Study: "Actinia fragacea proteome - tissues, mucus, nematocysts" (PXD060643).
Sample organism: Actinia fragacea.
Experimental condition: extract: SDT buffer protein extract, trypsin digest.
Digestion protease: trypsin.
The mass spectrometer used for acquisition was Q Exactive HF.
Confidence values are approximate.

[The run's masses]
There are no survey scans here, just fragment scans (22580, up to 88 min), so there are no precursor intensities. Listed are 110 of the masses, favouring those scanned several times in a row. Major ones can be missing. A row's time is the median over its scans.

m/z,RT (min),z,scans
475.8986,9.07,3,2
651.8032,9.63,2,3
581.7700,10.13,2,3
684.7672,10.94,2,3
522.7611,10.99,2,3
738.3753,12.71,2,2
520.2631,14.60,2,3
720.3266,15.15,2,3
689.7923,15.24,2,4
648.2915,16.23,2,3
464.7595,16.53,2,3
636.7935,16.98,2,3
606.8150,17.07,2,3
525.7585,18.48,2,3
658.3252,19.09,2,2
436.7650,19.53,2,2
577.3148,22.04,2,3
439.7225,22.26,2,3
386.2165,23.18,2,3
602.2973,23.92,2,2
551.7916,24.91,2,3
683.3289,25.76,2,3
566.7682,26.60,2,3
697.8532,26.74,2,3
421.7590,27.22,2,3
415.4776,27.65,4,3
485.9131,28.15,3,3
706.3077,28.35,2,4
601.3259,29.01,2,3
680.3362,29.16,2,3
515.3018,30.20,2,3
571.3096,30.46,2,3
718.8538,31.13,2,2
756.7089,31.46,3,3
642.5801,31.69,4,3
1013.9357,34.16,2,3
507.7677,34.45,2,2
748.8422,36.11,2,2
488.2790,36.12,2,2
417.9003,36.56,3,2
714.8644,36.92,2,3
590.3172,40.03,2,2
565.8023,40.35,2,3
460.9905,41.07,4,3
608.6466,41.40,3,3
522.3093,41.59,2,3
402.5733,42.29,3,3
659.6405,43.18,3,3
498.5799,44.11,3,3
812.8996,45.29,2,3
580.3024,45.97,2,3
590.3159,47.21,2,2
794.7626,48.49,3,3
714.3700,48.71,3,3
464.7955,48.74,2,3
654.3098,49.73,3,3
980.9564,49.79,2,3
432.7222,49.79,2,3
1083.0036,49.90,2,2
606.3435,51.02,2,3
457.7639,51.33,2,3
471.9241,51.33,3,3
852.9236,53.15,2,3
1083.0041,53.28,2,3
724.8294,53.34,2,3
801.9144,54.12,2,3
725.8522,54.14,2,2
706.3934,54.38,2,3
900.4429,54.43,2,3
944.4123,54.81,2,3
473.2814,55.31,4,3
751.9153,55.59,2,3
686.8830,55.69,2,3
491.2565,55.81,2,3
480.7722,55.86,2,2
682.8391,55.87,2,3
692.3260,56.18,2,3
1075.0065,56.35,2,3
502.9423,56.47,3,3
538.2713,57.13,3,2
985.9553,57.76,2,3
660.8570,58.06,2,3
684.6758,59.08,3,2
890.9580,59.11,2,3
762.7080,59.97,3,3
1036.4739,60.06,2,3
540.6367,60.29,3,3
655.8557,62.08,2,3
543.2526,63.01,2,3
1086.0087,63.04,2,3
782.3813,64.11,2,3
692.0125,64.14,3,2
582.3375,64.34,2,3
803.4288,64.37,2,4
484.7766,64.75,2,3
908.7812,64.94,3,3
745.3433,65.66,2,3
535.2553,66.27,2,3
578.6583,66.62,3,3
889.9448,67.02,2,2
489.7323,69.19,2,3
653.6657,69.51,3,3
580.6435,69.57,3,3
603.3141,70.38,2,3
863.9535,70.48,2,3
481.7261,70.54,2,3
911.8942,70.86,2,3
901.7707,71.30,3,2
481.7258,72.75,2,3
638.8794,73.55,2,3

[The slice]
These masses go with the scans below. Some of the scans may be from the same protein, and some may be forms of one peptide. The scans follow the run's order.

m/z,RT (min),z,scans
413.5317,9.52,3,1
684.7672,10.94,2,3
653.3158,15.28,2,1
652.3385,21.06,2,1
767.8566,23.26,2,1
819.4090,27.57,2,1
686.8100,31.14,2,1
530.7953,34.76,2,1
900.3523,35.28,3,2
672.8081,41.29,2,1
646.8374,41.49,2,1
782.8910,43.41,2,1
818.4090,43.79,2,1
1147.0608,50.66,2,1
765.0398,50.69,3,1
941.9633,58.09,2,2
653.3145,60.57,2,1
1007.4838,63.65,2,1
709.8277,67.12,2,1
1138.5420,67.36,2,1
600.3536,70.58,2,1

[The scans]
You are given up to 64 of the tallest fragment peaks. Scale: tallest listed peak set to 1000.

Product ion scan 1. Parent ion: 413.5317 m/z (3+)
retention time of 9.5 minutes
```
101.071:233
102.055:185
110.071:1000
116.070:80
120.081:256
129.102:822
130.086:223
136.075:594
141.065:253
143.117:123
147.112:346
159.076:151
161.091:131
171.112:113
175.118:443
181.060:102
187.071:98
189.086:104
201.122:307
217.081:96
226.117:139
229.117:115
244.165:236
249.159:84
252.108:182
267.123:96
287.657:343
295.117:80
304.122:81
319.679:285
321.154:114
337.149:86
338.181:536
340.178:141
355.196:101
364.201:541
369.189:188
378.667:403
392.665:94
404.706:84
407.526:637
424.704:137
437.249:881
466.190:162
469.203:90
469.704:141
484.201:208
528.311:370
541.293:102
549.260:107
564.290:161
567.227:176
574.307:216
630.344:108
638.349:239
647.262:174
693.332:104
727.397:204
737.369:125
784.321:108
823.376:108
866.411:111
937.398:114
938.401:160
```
Ion assignments: 175.118 y1; 338.181 y2; 437.249 y3; 574.307 y4; 287.657 y4++; 737.369 y5; 369.189 y5++; 866.411 y6; 321.154 y2-NH3; 424.704 y6-H2O++; 484.201 b4-H2O; 647.262 b5-H2O; 784.321 b6-H2O; 392.665 b6-H2O++; 102.055 a1; 217.081 a2; 407.526 prec-H2O+++; 110.071 imm. H; 136.075 imm. Y
Putative peptide: EDKEYHVYR, 99%

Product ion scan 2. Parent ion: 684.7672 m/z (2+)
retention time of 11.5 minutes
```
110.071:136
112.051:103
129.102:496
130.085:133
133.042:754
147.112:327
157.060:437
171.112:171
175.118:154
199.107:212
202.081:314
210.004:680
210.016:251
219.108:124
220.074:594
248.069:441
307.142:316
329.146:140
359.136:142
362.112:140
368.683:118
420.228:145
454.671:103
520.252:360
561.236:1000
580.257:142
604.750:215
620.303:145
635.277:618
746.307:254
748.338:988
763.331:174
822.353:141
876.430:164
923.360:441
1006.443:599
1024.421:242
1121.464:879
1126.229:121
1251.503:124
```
Ion assignments: none
Putative peptide: no reliable match

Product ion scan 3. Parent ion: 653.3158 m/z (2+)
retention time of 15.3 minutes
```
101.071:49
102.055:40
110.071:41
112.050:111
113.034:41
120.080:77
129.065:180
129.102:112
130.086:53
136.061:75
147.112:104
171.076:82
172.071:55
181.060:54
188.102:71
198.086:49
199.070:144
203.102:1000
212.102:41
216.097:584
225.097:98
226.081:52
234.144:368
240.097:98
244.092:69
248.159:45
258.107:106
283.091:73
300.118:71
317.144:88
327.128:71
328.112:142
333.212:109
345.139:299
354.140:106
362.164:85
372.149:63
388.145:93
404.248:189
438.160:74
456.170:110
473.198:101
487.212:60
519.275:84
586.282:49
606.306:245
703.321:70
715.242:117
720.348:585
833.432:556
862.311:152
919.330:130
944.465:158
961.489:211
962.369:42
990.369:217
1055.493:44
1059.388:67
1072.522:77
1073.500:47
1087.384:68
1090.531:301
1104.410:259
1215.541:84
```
Ion assignments: 147.112 y1; 234.144 y2; 333.212 y3; 404.248 y4; 519.275 y5; 606.306 y6; 720.348 y7; 833.432 y8; 961.489 y9; 1090.531 y10; 216.097 b2; 345.139 b3; 473.198 b4; 586.282 b5; 129.102 y1-H2O; 130.086 y1-NH3; 703.321 y7-NH3; 944.465 y9-NH3; 1072.522 y10-H2O; 1073.500 y10-NH3; 198.086 b2-H2O; 199.070 b2-NH3; 327.128 b3-H2O; 328.112 b3-NH3; 456.170 b4-NH3; 188.102 a2; 317.144 a3; 226.081 internal NE-H2O; 240.097 internal EQ-H2O; 244.092 internal NE; 258.107 internal EQ; 354.140 internal NEQ-H2O; 372.149 internal NEQ; 388.145 internal NSDA; 101.071 imm. Q; 102.055 imm. E
Putative peptide: TNEQLNSDAVSK, 99%

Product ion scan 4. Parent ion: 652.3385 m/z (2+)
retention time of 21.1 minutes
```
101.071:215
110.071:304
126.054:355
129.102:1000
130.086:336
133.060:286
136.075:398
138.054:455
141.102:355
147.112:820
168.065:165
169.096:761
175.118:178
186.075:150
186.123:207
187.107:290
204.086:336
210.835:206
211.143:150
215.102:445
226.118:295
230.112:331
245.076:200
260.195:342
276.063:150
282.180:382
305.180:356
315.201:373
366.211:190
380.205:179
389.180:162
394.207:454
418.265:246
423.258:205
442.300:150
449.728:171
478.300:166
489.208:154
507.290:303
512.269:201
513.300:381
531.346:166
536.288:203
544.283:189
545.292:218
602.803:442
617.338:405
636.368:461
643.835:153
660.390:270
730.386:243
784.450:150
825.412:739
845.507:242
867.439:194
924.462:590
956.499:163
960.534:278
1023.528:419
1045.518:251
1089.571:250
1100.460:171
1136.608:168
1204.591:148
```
Ion assignments: 147.112 y1; 305.180 y3; 418.265 y4; 531.346 y5; 660.390 y6; 845.507 y8; 423.258 y8++; 960.534 y9; 1089.571 y10; 545.292 y10++; 1204.591 y11; 602.803 y11++; 215.102 b2; 129.102 y1-H2O; 130.086 y1-NH3; 536.288 y10-H2O++; 187.107 a2
Putative peptide: VDEDGKEILGTK, 99%

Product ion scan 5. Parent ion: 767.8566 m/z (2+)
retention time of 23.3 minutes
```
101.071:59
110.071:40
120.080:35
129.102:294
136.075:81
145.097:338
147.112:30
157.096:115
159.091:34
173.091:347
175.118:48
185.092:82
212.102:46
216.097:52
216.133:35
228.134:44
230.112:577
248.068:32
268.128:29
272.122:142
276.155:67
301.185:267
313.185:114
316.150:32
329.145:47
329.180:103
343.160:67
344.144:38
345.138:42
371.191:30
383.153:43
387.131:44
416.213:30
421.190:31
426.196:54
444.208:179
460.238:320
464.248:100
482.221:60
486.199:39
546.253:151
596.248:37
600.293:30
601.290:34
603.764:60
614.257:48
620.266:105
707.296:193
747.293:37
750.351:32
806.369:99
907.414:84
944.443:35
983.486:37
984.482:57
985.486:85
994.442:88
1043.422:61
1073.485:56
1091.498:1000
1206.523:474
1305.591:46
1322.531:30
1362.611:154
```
Ion assignments: 276.155 y2; 460.238 y4; 620.266 y5; 707.296 y6; 806.369 y7; 907.414 y8; 994.442 y9; 1091.498 y10; 546.253 y10++; 1206.523 y11; 603.764 y11++; 1305.591 y12; 1362.611 y13; 173.091 b2; 230.112 b3; 329.180 b4; 444.208 b5; 1073.485 y10-H2O; 212.102 b3-H2O; 426.196 b5-H2O; 145.097 a2; 301.185 a4; 416.213 a5; 129.102 internal GV-CO; 157.096 internal GV; 185.092 internal PS; 216.133 internal SK; 228.134 internal AGV; 248.068 internal SC[Carbamidomethyl]; 272.122 internal GVD; 313.185 internal PSK; 343.160 internal AGVD
Putative peptide: TAGVDPSTVSC[Carbamidomethyl]PSKE, 99%

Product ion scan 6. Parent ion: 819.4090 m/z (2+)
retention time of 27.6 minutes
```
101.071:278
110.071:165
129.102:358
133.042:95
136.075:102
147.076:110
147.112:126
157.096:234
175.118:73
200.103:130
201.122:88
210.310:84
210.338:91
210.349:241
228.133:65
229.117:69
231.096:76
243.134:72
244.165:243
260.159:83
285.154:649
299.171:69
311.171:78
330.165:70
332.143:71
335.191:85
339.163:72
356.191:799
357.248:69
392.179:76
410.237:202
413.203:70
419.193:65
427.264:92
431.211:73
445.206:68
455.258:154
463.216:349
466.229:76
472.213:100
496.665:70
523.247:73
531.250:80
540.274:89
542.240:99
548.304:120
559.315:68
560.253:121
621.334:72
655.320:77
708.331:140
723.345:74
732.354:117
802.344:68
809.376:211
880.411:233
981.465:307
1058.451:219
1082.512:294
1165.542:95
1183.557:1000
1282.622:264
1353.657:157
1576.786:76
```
Ion assignments: 147.112 y1; 335.191 y3; 466.229 y4; 708.331 y6; 809.376 y7; 880.411 y8; 981.465 y9; 1082.512 y10; 1183.557 y11; 1282.622 y12; 1353.657 y13; 157.096 b2; 285.154 b3; 356.191 b4; 455.258 b5; 1165.542 y11-H2O; 732.354 y14-H2O++; 339.163 b4-NH3; 129.102 a2; 427.264 a5; 200.103 internal QA; 201.122 internal VT; 228.133 internal VQ; 299.171 internal VQA; 101.071 imm. Q
Putative peptide: GVQAVTTTATNQMTSK, 99%

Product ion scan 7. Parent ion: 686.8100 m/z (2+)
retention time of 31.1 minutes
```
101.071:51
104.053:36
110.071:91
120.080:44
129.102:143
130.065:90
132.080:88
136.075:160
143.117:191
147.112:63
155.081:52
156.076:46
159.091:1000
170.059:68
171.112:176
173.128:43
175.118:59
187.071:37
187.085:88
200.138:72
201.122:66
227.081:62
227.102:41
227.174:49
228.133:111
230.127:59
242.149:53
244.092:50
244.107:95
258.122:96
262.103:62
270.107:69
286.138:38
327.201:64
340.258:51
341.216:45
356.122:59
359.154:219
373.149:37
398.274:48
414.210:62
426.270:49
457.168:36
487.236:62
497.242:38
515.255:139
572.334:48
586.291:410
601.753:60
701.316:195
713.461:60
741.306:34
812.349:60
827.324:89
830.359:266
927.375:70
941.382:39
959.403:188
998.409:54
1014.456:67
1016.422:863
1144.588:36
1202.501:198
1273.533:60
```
Ion assignments: 262.103 y3; 359.154 y4; 515.255 y5; 586.291 y6; 701.316 y7; 830.359 y8; 959.403 y9; 1016.422 y10; 1202.501 y11; 601.753 y11++; 1273.533 y12; 171.112 b2; 414.210 b4; 1014.456 b9; 187.071 y2-H2O; 244.092 y3-H2O; 497.242 y5-H2O; 812.349 y8-H2O; 941.382 y9-H2O; 998.409 y10-H2O; 143.117 a2; 155.081 internal PG; 230.127 internal AW-CO; 244.107 internal WG; 258.122 internal AW; 270.107 internal PGD; 373.149 internal WGE; 159.091 imm. W
Putative peptide: VAWGEEDARPGDA, 99%

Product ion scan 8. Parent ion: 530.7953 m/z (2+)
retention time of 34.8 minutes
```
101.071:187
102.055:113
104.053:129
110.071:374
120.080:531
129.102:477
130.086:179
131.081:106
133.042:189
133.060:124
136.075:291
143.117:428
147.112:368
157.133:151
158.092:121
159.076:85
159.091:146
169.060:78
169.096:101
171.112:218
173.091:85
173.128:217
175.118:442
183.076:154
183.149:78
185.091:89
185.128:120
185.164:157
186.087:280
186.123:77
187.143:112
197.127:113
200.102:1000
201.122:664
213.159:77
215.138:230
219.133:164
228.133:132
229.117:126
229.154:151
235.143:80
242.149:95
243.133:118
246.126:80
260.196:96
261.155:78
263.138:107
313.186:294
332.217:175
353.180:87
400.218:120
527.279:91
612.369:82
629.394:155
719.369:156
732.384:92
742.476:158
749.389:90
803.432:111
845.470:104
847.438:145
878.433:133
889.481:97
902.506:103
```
Ion assignments: 147.112 y1; 260.196 y2; 629.394 y5; 742.476 y6; 902.506 y7; 159.076 b2; 129.102 y1-H2O; 130.086 y1-NH3; 612.369 y5-NH3; 131.081 a2; 101.071 imm. Q; 133.042 imm. C(cam)
Putative peptide: ASC[Carbamidomethyl]IQQLIK, 90%

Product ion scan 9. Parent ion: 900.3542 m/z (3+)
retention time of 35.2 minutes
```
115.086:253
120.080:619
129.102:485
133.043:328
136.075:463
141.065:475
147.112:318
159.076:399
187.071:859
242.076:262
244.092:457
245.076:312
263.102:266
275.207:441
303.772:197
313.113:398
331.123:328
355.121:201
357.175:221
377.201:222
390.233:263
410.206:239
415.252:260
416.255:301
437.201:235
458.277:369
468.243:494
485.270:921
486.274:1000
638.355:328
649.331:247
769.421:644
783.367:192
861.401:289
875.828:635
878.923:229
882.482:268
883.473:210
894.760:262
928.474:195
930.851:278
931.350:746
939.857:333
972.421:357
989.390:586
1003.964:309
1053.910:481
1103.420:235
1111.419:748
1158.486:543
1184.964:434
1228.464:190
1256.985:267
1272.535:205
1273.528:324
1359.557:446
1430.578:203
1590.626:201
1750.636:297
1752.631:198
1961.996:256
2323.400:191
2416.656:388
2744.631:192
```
Ion assignments: 147.112 y1; 275.207 y2; 390.233 y3; 649.331 y5; 972.421 y7; 1158.486 y9; 1272.535 y10; 1359.557 y11; 1430.578 y12; 1590.626 y13; 1750.636 y14; 875.828 y14++; 939.857 y15++; 989.390 y16++; 1053.910 y17++; 1111.419 y18++; 1184.964 y19++; 1228.464 y20++; 1256.985 y21++; 187.071 b2; 244.092 b3; 331.123 b4; 129.102 y1-H2O; 930.851 y15-H2O++; 931.350 y15-NH3++; 313.113 b4-H2O; 159.076 a2; 245.076 internal DE; 263.102 internal FD; 357.175 internal EVQ; 120.080 imm. F; 133.043 imm. C(cam); 136.075 imm. Y
Putative peptide: ADGSFDEVQC[Carbamidomethyl]C[Carbamidomethyl]ASNGEC[Carbamidomethyl]YC[Carbamidomethyl]VDKK, 99%

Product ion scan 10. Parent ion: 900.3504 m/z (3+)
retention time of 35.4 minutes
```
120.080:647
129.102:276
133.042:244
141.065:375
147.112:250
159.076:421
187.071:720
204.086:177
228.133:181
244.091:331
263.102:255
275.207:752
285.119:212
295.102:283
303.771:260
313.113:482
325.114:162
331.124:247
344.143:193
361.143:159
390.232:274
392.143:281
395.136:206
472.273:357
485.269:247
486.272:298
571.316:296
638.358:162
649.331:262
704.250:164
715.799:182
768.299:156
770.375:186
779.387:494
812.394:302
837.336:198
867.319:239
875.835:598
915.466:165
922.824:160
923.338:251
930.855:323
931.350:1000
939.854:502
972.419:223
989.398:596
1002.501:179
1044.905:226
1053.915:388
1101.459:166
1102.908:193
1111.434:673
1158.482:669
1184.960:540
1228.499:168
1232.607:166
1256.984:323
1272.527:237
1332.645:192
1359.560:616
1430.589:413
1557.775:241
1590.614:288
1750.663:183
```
Same precursor as scan 9 and at about the same time. Shared peaks include scan 9's y14, y14++, y15++, y16++, y17++, y18++, y19++ and y21++.
Ion assignments: 147.112 y1; 275.207 y2; 390.232 y3; 649.331 y5; 812.394 y6; 972.419 y7; 1101.459 y8; 1158.482 y9; 1272.527 y10; 1359.560 y11; 1430.589 y12; 715.799 y12++; 1590.614 y13; 1750.663 y14; 875.835 y14++; 939.854 y15++; 989.398 y16++; 1053.915 y17++; 1111.434 y18++; 1184.960 y19++; 1228.499 y20++; 1256.984 y21++; 187.071 b2; 244.091 b3; 331.124 b4; 129.102 y1-H2O; 472.273 y4-NH3; 867.319 y14-NH3++; 930.855 y15-H2O++; 931.350 y15-NH3++; 1044.905 y17-H2O++; 1102.908 y18-NH3++; 313.113 b4-H2O; 704.250 b7-H2O; 159.076 a2; 228.133 internal VQ; 263.102 internal FD; 344.143 internal DEV; 392.143 internal FDE; 120.080 imm. F; 133.042 imm. C(cam)
Putative peptide: ADGSFDEVQC[Carbamidomethyl]C[Carbamidomethyl]ASNGEC[Carbamidomethyl]YC[Carbamidomethyl]VDKK, 99%

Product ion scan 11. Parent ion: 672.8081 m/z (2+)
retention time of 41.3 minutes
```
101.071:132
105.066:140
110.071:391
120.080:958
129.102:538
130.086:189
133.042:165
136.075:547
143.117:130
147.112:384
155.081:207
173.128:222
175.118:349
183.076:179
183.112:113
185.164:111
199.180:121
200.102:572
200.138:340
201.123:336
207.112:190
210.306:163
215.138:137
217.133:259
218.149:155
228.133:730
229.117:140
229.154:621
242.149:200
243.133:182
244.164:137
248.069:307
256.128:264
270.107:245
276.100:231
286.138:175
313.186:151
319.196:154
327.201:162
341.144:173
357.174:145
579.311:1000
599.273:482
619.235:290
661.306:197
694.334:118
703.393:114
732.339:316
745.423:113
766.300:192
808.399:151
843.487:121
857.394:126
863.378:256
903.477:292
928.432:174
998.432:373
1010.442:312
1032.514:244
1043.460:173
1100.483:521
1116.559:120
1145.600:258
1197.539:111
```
Ion assignments: 147.112 y1; 218.149 y2; 319.196 y3; 579.311 y5; 694.334 y6; 857.394 y7; 928.432 y8; 1043.460 y9; 1100.483 y10; 1197.539 y11; 599.273 y11++; 766.300 b7; 129.102 y1-H2O; 130.086 y1-NH3; 200.138 y2-H2O; 201.123 y2-NH3; 217.133 a2; 270.107 internal PGD; 341.144 internal PGDA; 619.235 internal PGDAYD; 120.080 imm. F; 136.075 imm. Y
Putative peptide: FPGDAYDPYTAK, 99%

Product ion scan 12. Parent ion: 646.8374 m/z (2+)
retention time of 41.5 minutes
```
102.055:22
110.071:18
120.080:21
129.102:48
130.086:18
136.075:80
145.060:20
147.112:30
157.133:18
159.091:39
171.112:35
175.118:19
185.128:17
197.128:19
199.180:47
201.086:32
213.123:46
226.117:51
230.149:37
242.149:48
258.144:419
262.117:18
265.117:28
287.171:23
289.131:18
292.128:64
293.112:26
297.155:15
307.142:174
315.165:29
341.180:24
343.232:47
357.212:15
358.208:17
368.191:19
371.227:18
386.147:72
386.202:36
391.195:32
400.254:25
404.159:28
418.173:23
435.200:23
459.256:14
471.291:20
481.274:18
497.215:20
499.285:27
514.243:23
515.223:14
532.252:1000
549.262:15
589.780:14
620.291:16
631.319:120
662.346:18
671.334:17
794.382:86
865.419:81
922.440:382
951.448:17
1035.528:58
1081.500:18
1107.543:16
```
Ion assignments: 147.112 y1; 307.142 y2; 435.200 y3; 532.252 y4; 631.319 y5; 794.382 y6; 865.419 y7; 922.440 y8; 1035.528 y9; 145.060 b2; 258.144 b3; 371.227 b4; 499.285 b6; 662.346 b7; 129.102 y1-H2O; 130.086 y1-NH3; 289.131 y2-H2O; 418.173 y3-NH3; 514.243 y4-H2O; 515.223 y4-NH3; 481.274 b6-H2O; 230.149 a3; 343.232 a4; 471.291 a6; 171.112 internal GL; 197.128 internal VP; 226.117 internal PQ; 242.149 internal IGA; 292.128 internal GAY; 386.147 internal PQC[Carbamidomethyl]; 391.195 internal GAYV; 136.075 imm. Y
Putative peptide: SGLIGAYVPQC[Carbamidomethyl]K, 99%

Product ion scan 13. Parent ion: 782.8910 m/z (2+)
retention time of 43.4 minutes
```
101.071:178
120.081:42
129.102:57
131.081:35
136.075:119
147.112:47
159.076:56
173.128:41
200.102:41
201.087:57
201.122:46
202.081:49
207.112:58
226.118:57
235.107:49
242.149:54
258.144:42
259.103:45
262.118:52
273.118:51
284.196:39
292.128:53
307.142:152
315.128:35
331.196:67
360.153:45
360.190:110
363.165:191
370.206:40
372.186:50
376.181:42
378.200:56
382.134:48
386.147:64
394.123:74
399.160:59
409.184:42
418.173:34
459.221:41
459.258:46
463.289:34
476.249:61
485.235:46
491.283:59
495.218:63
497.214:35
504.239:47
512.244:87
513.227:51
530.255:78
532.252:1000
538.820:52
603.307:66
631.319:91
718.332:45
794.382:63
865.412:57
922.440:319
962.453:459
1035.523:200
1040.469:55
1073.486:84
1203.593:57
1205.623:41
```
Against scan 12, the neutral mass is about 272.11 Da heavier. Shared peaks include that scan's y1, y2, y4, y5, y6, y7, y8 and y9. Shifted by that mass: that scan's b3 to 530.255 (b6 here).
Ion assignments: 147.112 y1; 307.142 y2; 532.252 y4; 631.319 y5; 794.382 y6; 865.412 y7; 922.440 y8; 1035.523 y9; 1205.623 y11; 159.076 b2; 273.118 b3; 360.153 b4; 530.255 b6; 129.102 y1-H2O; 418.173 y3-NH3; 399.160 b5-H2O; 512.244 b6-H2O; 513.227 b6-NH3; 131.081 a2; 202.081 internal NS; 207.112 internal AY-CO; 226.118 internal PQ; 235.107 internal AY; 242.149 internal IGA; 258.144 internal SGL; 259.103 internal NSG; 284.196 internal GLI; 292.128 internal GAY; 360.190 internal YVP; 372.186 internal NSGL; 386.147 internal PQC[Carbamidomethyl]; 101.071 imm. Q; 136.075 imm. Y
Putative peptide: SANSGLIGAYVPQC[Carbamidomethyl]K, 99%

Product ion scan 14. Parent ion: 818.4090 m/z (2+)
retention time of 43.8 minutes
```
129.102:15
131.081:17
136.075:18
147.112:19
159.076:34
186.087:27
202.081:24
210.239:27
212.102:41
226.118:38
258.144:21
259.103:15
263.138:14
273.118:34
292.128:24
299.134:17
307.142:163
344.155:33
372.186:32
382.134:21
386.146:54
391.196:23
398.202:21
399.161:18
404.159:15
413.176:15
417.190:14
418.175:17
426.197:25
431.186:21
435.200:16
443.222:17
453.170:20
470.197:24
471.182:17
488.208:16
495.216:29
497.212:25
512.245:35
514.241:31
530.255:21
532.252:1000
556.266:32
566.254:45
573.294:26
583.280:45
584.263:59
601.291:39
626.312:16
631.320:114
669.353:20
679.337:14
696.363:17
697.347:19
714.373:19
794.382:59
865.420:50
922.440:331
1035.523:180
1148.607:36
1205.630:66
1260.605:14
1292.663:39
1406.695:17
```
Relative to scan 13, the neutral mass is about 71.04 Da heavier. Recurring here: that scan's y2, y4, y5, y6, y7, y8, y9 and y11. Moved by the same mass: that scan's b3 to 344.155 (b4 here), b4 to 431.186 (b5 here), b6 to 601.291 (b7 here).
Ion assignments: 147.112 y1; 307.142 y2; 435.200 y3; 532.252 y4; 631.320 y5; 794.382 y6; 865.420 y7; 922.440 y8; 1035.523 y9; 1148.607 y10; 1205.630 y11; 1292.663 y12; 1406.695 y13; 159.076 b2; 344.155 b4; 431.186 b5; 488.208 b6; 601.291 b7; 714.373 b8; 129.102 y1-H2O; 417.190 y3-H2O; 418.175 y3-NH3; 514.241 y4-H2O; 212.102 b3-H2O; 413.176 b5-H2O; 470.197 b6-H2O; 471.182 b6-NH3; 583.280 b7-H2O; 584.263 b7-NH3; 696.363 b8-H2O; 697.347 b8-NH3; 131.081 a2; 573.294 a7; 186.087 internal AN; 202.081 internal NS; 226.118 internal PQ; 258.144 internal SGL; 259.103 internal NSG; 263.138 internal YV; 273.118 internal SAN; 292.128 internal GAY; 372.186 internal NSGL; 386.146 internal PQC[Carbamidomethyl]; 391.196 internal GAYV; 136.075 imm. Y
Putative peptide: ASANSGLIGAYVPQC[Carbamidomethyl]K, 99%

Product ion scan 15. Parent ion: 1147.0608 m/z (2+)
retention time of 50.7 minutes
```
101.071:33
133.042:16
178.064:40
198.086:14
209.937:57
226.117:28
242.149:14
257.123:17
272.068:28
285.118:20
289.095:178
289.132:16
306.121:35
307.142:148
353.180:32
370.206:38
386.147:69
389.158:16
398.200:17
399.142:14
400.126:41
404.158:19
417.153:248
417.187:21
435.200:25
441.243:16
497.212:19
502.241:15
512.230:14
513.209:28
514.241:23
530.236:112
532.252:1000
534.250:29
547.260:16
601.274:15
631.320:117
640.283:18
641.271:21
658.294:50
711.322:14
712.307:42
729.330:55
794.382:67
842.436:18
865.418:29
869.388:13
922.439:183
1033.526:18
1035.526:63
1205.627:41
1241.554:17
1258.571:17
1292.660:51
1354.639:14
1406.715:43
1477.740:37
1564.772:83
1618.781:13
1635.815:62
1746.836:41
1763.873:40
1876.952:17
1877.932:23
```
Relative to scan 14, the neutral mass is about 657.30 Da heavier. Shared peaks include that scan's y5, y6, y7, y8, y9, y11, y12 and y13. Shifted by that mass: scan 14's b7 to 1258.571 (b12 here).
Ion assignments: 307.142 y2; 435.200 y3; 532.252 y4; 631.320 y5; 794.382 y6; 865.418 y7; 922.439 y8; 1035.526 y9; 1205.627 y11; 1292.660 y12; 1406.715 y13; 1477.740 y14; 1564.772 y15; 1635.815 y16; 1763.873 y17; 1876.952 y18; 289.095 b2; 417.153 b3; 530.236 b4; 658.294 b5; 729.330 b6; 1258.571 b12; 289.132 y2-H2O; 417.187 y3-H2O; 514.241 y4-H2O; 1618.781 y16-NH3; 1746.836 y17-NH3; 272.068 b2-NH3; 399.142 b3-H2O; 400.126 b3-NH3; 512.230 b4-H2O; 513.209 b4-NH3; 640.283 b5-H2O; 641.271 b5-NH3; 711.322 b6-H2O; 712.307 b6-NH3; 869.388 b8-H2O; 1241.554 b12-NH3; 1354.639 b13-NH3; 133.042 a1; 389.158 a3; 502.241 a4; 226.117 internal PQ; 242.149 internal QL; 257.123 internal QQ; 370.206 internal QQL; 386.147 internal PQC[Carbamidomethyl]; 441.243 internal QLQA; 101.071 imm. Q
Putative peptide: C[Carbamidomethyl]QQLQASANSGLIGAYVPQC[Carbamidomethyl]K, 99%

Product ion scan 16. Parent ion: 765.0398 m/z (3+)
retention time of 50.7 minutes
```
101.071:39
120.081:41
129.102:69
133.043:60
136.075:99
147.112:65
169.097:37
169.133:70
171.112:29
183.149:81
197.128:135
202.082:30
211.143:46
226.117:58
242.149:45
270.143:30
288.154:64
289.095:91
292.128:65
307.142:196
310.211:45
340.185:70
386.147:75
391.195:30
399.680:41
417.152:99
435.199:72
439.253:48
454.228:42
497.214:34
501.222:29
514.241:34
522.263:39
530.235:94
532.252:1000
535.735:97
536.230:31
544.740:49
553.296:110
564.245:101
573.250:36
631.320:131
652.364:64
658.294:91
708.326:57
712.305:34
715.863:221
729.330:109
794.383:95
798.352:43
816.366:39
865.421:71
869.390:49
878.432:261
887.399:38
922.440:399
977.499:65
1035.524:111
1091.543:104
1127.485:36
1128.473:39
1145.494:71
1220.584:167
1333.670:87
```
The same neutral mass as scan 15, in a different charge state and at about the same time. Shared peaks include scan 15's y2, y3, y4, y5, y6, y7, y8 and y9.
Ion assignments: 147.112 y1; 307.142 y2; 435.199 y3; 532.252 y4; 631.320 y5; 794.383 y6; 865.421 y7; 922.440 y8; 1035.524 y9; 289.095 b2; 417.152 b3; 530.235 b4; 658.294 b5; 729.330 b6; 816.366 b7; 887.399 b8; 1145.494 b11; 129.102 y1-H2O; 514.241 y4-H2O; 712.305 b6-NH3; 798.352 b7-H2O; 869.390 b8-H2O; 1127.485 b11-H2O; 1128.473 b11-NH3; 133.043 a1; 169.133 internal VP-CO; 171.112 internal GL; 197.128 internal VP; 202.082 internal NS; 226.117 internal PQ; 242.149 internal QL; 292.128 internal GAY; 386.147 internal PQC[Carbamidomethyl]; 391.195 internal GAYV; 101.071 imm. Q; 136.075 imm. Y
Putative peptide: C[Carbamidomethyl]QQLQASANSGLIGAYVPQC[Carbamidomethyl]K, 99%

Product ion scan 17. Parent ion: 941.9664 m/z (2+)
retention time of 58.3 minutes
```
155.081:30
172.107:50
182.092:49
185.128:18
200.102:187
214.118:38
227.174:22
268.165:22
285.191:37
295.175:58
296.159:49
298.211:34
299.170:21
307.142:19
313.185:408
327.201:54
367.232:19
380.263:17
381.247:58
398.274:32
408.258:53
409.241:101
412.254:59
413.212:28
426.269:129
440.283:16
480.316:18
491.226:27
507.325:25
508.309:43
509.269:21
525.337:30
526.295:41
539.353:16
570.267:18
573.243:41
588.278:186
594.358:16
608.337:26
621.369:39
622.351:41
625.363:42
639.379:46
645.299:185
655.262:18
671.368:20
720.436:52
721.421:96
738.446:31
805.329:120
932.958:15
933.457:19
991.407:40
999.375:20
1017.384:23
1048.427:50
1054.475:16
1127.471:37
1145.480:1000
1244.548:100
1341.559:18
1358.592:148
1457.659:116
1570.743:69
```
Ion assignments: 307.142 y2; 491.226 y4; 588.278 y5; 645.299 y6; 805.329 y7; 991.407 y8; 1048.427 y9; 1145.480 y10; 573.243 y10++; 1244.548 y11; 1358.592 y12; 1457.659 y13; 1570.743 y14; 200.102 b2; 313.185 b3; 426.269 b4; 525.337 b5; 639.379 b6; 738.446 b7; 570.267 y5-H2O; 1127.471 y10-H2O; 1341.559 y12-NH3; 182.092 b2-H2O; 295.175 b3-H2O; 296.159 b3-NH3; 408.258 b4-H2O; 409.241 b4-NH3; 507.325 b5-H2O; 508.309 b5-NH3; 621.369 b6-H2O; 622.351 b6-NH3; 720.436 b7-H2O; 721.421 b7-NH3; 172.107 a2; 285.191 a3; 398.274 a4; 932.958 prec-H2O++; 933.457 prec-NH3++; 155.081 internal PG; 185.128 internal AI; 214.118 internal VN; 227.174 internal II; 298.211 internal AII; 327.201 internal IVN; 440.283 internal IIVN; 655.262 internal PGWC[Carbamidomethyl]GP
Putative peptide: QAIIVNVPGWC[Carbamidomethyl]GPPSC[Carbamidomethyl]K, 99%

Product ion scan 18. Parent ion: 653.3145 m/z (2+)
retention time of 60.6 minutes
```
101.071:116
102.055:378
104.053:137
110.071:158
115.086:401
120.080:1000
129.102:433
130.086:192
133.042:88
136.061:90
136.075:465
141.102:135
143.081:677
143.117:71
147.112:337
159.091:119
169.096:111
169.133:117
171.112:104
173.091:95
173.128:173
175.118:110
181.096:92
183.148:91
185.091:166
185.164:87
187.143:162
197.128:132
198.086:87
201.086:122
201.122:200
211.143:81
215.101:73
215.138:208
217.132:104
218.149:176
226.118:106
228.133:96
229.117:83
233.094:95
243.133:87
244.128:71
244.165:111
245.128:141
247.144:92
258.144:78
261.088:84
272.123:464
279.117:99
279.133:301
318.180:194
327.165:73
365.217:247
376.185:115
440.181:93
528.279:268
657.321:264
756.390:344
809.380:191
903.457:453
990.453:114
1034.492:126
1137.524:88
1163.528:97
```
Ion assignments: 147.112 y1; 218.149 y2; 365.217 y3; 528.279 y4; 657.321 y5; 756.390 y6; 903.457 y7; 1034.492 y8; 1163.528 y9; 143.081 b2; 272.123 b3; 129.102 y1-H2O; 130.086 y1-NH3; 201.122 y2-NH3; 115.086 a2; 244.128 a3; 173.091 internal AE-CO; 201.086 internal AE; 229.117 internal VE; 233.094 internal EM-CO; 247.144 internal FV; 261.088 internal EM; 279.117 internal MF; 376.185 internal FVE; 440.181 internal EYF; 102.055 imm. E; 104.053 imm. M; 120.080 imm. F; 136.075 imm. Y
Putative peptide: AAEMFVEYFAK, 99%

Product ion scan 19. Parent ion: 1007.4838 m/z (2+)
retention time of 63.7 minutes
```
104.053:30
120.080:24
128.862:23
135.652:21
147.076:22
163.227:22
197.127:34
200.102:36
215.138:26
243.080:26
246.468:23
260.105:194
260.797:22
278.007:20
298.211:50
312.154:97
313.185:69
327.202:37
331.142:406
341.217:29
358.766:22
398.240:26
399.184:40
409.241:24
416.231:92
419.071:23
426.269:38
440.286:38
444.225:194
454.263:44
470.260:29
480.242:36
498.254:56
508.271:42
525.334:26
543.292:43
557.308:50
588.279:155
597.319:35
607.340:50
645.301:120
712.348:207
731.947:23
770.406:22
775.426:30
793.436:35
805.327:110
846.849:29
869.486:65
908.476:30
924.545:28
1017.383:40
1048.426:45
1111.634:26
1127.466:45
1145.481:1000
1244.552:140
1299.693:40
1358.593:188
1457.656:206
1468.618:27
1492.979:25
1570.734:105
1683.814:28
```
Compared with scan 17, the neutral mass is about 131.03 Da heavier. Shared peaks include scan 17's y6, y7, y9, y10, y11, y12, y13 and y14. Moved by the same mass: that scan's b2 to 331.142 (b3 here), b3 to 444.225 (b4 here), b4 to 557.308 (b5 here), b7 to 869.486 (b8 here).
Ion assignments: 588.279 y5; 645.301 y6; 805.327 y7; 1048.426 y9; 1145.481 y10; 1244.552 y11; 1358.593 y12; 1457.656 y13; 1570.734 y14; 1683.814 y15; 260.105 b2; 331.142 b3; 444.225 b4; 557.308 b5; 869.486 b8; 1127.466 y10-H2O; 243.080 b2-NH3; 416.231 a4; 197.127 internal VP; 200.102 internal QA; 298.211 internal AII; 313.185 internal QAI; 327.202 internal IVN; 426.269 internal QAII; 440.286 internal IIVN; 104.053 imm. M
Putative peptide: MQAIIVNVPGWC[Carbamidomethyl]GPPSC[Carbamidomethyl]K, 99%

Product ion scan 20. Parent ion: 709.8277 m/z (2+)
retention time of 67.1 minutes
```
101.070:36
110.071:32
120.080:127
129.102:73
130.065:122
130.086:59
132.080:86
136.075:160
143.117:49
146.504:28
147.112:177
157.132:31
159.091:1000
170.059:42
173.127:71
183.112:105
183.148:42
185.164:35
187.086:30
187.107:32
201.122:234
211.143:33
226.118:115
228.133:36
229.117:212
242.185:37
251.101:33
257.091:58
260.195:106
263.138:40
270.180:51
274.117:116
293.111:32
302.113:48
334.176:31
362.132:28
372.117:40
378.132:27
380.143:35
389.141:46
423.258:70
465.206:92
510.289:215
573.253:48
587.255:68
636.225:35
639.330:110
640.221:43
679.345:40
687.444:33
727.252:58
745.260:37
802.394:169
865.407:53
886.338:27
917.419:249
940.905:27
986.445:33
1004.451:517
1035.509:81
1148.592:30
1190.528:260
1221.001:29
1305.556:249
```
Ion assignments: 147.112 y1; 260.195 y2; 423.258 y3; 510.289 y4; 639.330 y5; 802.394 y6; 917.419 y7; 1004.451 y8; 1190.528 y9; 1305.556 y10; 229.117 b2; 129.102 y1-H2O; 130.086 y1-NH3; 242.185 y2-H2O; 986.445 y8-H2O; 587.255 y9-NH3++; 201.122 a2; 251.101 internal SY; 274.117 internal WS; 293.111 internal YE; 302.113 internal DW; 362.132 internal YES-H2O; 380.143 internal YES; 389.141 internal DWS; 136.075 imm. Y; 159.091 imm. W
Putative peptide: IDWSDYESYLK, 99%

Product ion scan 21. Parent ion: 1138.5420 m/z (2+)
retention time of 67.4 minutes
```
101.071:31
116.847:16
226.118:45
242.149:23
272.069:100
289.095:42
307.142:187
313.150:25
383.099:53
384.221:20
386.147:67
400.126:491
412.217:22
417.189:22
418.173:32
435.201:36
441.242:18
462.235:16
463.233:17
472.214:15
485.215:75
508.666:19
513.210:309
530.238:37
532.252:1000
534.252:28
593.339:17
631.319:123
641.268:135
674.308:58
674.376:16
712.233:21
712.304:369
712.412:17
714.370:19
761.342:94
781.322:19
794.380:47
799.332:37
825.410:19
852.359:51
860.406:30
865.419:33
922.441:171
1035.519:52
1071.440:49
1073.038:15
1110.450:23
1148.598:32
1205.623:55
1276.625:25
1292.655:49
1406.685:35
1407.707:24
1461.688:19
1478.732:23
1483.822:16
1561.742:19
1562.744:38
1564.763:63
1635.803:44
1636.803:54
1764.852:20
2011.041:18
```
Ion assignments: none
Putative peptide: no peptide assigned

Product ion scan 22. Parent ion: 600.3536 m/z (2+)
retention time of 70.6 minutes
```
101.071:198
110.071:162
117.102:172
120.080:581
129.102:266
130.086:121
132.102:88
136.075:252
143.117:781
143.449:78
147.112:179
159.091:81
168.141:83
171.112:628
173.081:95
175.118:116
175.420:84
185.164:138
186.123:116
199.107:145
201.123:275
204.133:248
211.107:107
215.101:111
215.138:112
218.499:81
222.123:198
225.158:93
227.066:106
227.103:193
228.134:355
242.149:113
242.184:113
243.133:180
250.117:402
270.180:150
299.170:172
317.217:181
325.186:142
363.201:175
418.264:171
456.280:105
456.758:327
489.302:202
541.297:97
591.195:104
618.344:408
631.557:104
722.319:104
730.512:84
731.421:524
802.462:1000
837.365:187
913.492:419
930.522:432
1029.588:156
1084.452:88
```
Ion assignments: 147.112 y1; 204.133 y2; 317.217 y3; 418.264 y4; 489.302 y5; 618.344 y6; 731.421 y7; 802.462 y8; 930.522 y9; 1029.588 y10; 171.112 b2; 270.180 b3; 129.102 y1-H2O; 130.086 y1-NH3; 186.123 y2-H2O; 913.492 y9-NH3; 456.758 y9-H2O++; 143.117 a2; 242.184 a3; 215.138 internal TL; 228.134 internal VQ; 243.133 internal IE; 299.170 internal VQA; 101.071 imm. Q
Putative peptide: GIVQAIEATLGK, 99%

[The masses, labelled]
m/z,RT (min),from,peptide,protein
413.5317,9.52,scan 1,EDKEYHVYR,"10 kDa heat shock protein, mitochondrial (A0A6P8I6K1)"
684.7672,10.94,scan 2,unknown,-
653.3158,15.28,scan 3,TNEQLNSDAVSK,peptidylprolyl isomerase (A0A6P8ISL5)
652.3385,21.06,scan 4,VDEDGKEILGTK,Equistatin (A0A6P8I4D9)
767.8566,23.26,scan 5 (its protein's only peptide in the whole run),TAGVDPSTVSC[Carbamidomethyl]PSKE,Uncharacterized protein LOC116304236 (A0A6P8ISD3) (rests on one peptide)
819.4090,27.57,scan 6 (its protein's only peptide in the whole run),GVQAVTTTATNQMTSK,LOW QUALITY PROTEIN: atlastin-2-like (A0A6P8HQY9) (rests on one peptide)
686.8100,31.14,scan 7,VAWGEEDARPGDA,Myophilin-like isoform X1 (A0A6P8IMJ4)
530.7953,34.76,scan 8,ASC[Carbamidomethyl]IQQLIK,AP-3 complex subunit delta (A0A6P8IID1)
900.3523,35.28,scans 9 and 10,ADGSFDEVQC[Carbamidomethyl]C[Carbamidomethyl]ASNGEC[Carbamidomethyl]YC[Carbamidomethyl]VDKK,Equistatin (A0A6P8I4D9)
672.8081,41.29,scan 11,FPGDAYDPYTAK,beta-N-acetylhexosaminidase (A0A6P8IAC6)
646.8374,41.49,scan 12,SGLIGAYVPQC[Carbamidomethyl]K,Equistatin (A0A6P8I4D9)
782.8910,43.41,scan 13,SANSGLIGAYVPQC[Carbamidomethyl]K,Equistatin (A0A6P8I4D9)
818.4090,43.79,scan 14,ASANSGLIGAYVPQC[Carbamidomethyl]K,Equistatin (A0A6P8I4D9)
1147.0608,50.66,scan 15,C[Carbamidomethyl]QQLQASANSGLIGAYVPQC[Carbamidomethyl]K,Equistatin (A0A6P8I4D9)
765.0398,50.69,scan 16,C[Carbamidomethyl]QQLQASANSGLIGAYVPQC[Carbamidomethyl]K,Equistatin (A0A6P8I4D9)
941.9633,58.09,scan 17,QAIIVNVPGWC[Carbamidomethyl]GPPSC[Carbamidomethyl]K,Equistatin (A0A6P8I4D9)
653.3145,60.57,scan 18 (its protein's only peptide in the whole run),AAEMFVEYFAK,DNA polymerase epsilon subunit 4-like (A0A6P8H6K9) (rests on one peptide)
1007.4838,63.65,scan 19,MQAIIVNVPGWC[Carbamidomethyl]GPPSC[Carbamidomethyl]K,Equistatin (A0A6P8I4D9)
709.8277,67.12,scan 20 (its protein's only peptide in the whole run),IDWSDYESYLK,Uncharacterized protein LOC116305274 (A0A6P8IYI5) (rests on one peptide)
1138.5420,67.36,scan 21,unknown,-
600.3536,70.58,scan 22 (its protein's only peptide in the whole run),GIVQAIEATLGK,Uncharacterized protein LOC116302491 (A0A6P8ILJ9) (rests on one peptide)

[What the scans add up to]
- Scans 4, 9, 10, 12, 13, 14, 15, 16, 17 and 19: 8 peptides of Equistatin (LOC116298417, A0A6P8I4D9, Actinia tenebrosa). These scans cover residues 21-41, 61-72 and 92-132 of its 215 residues.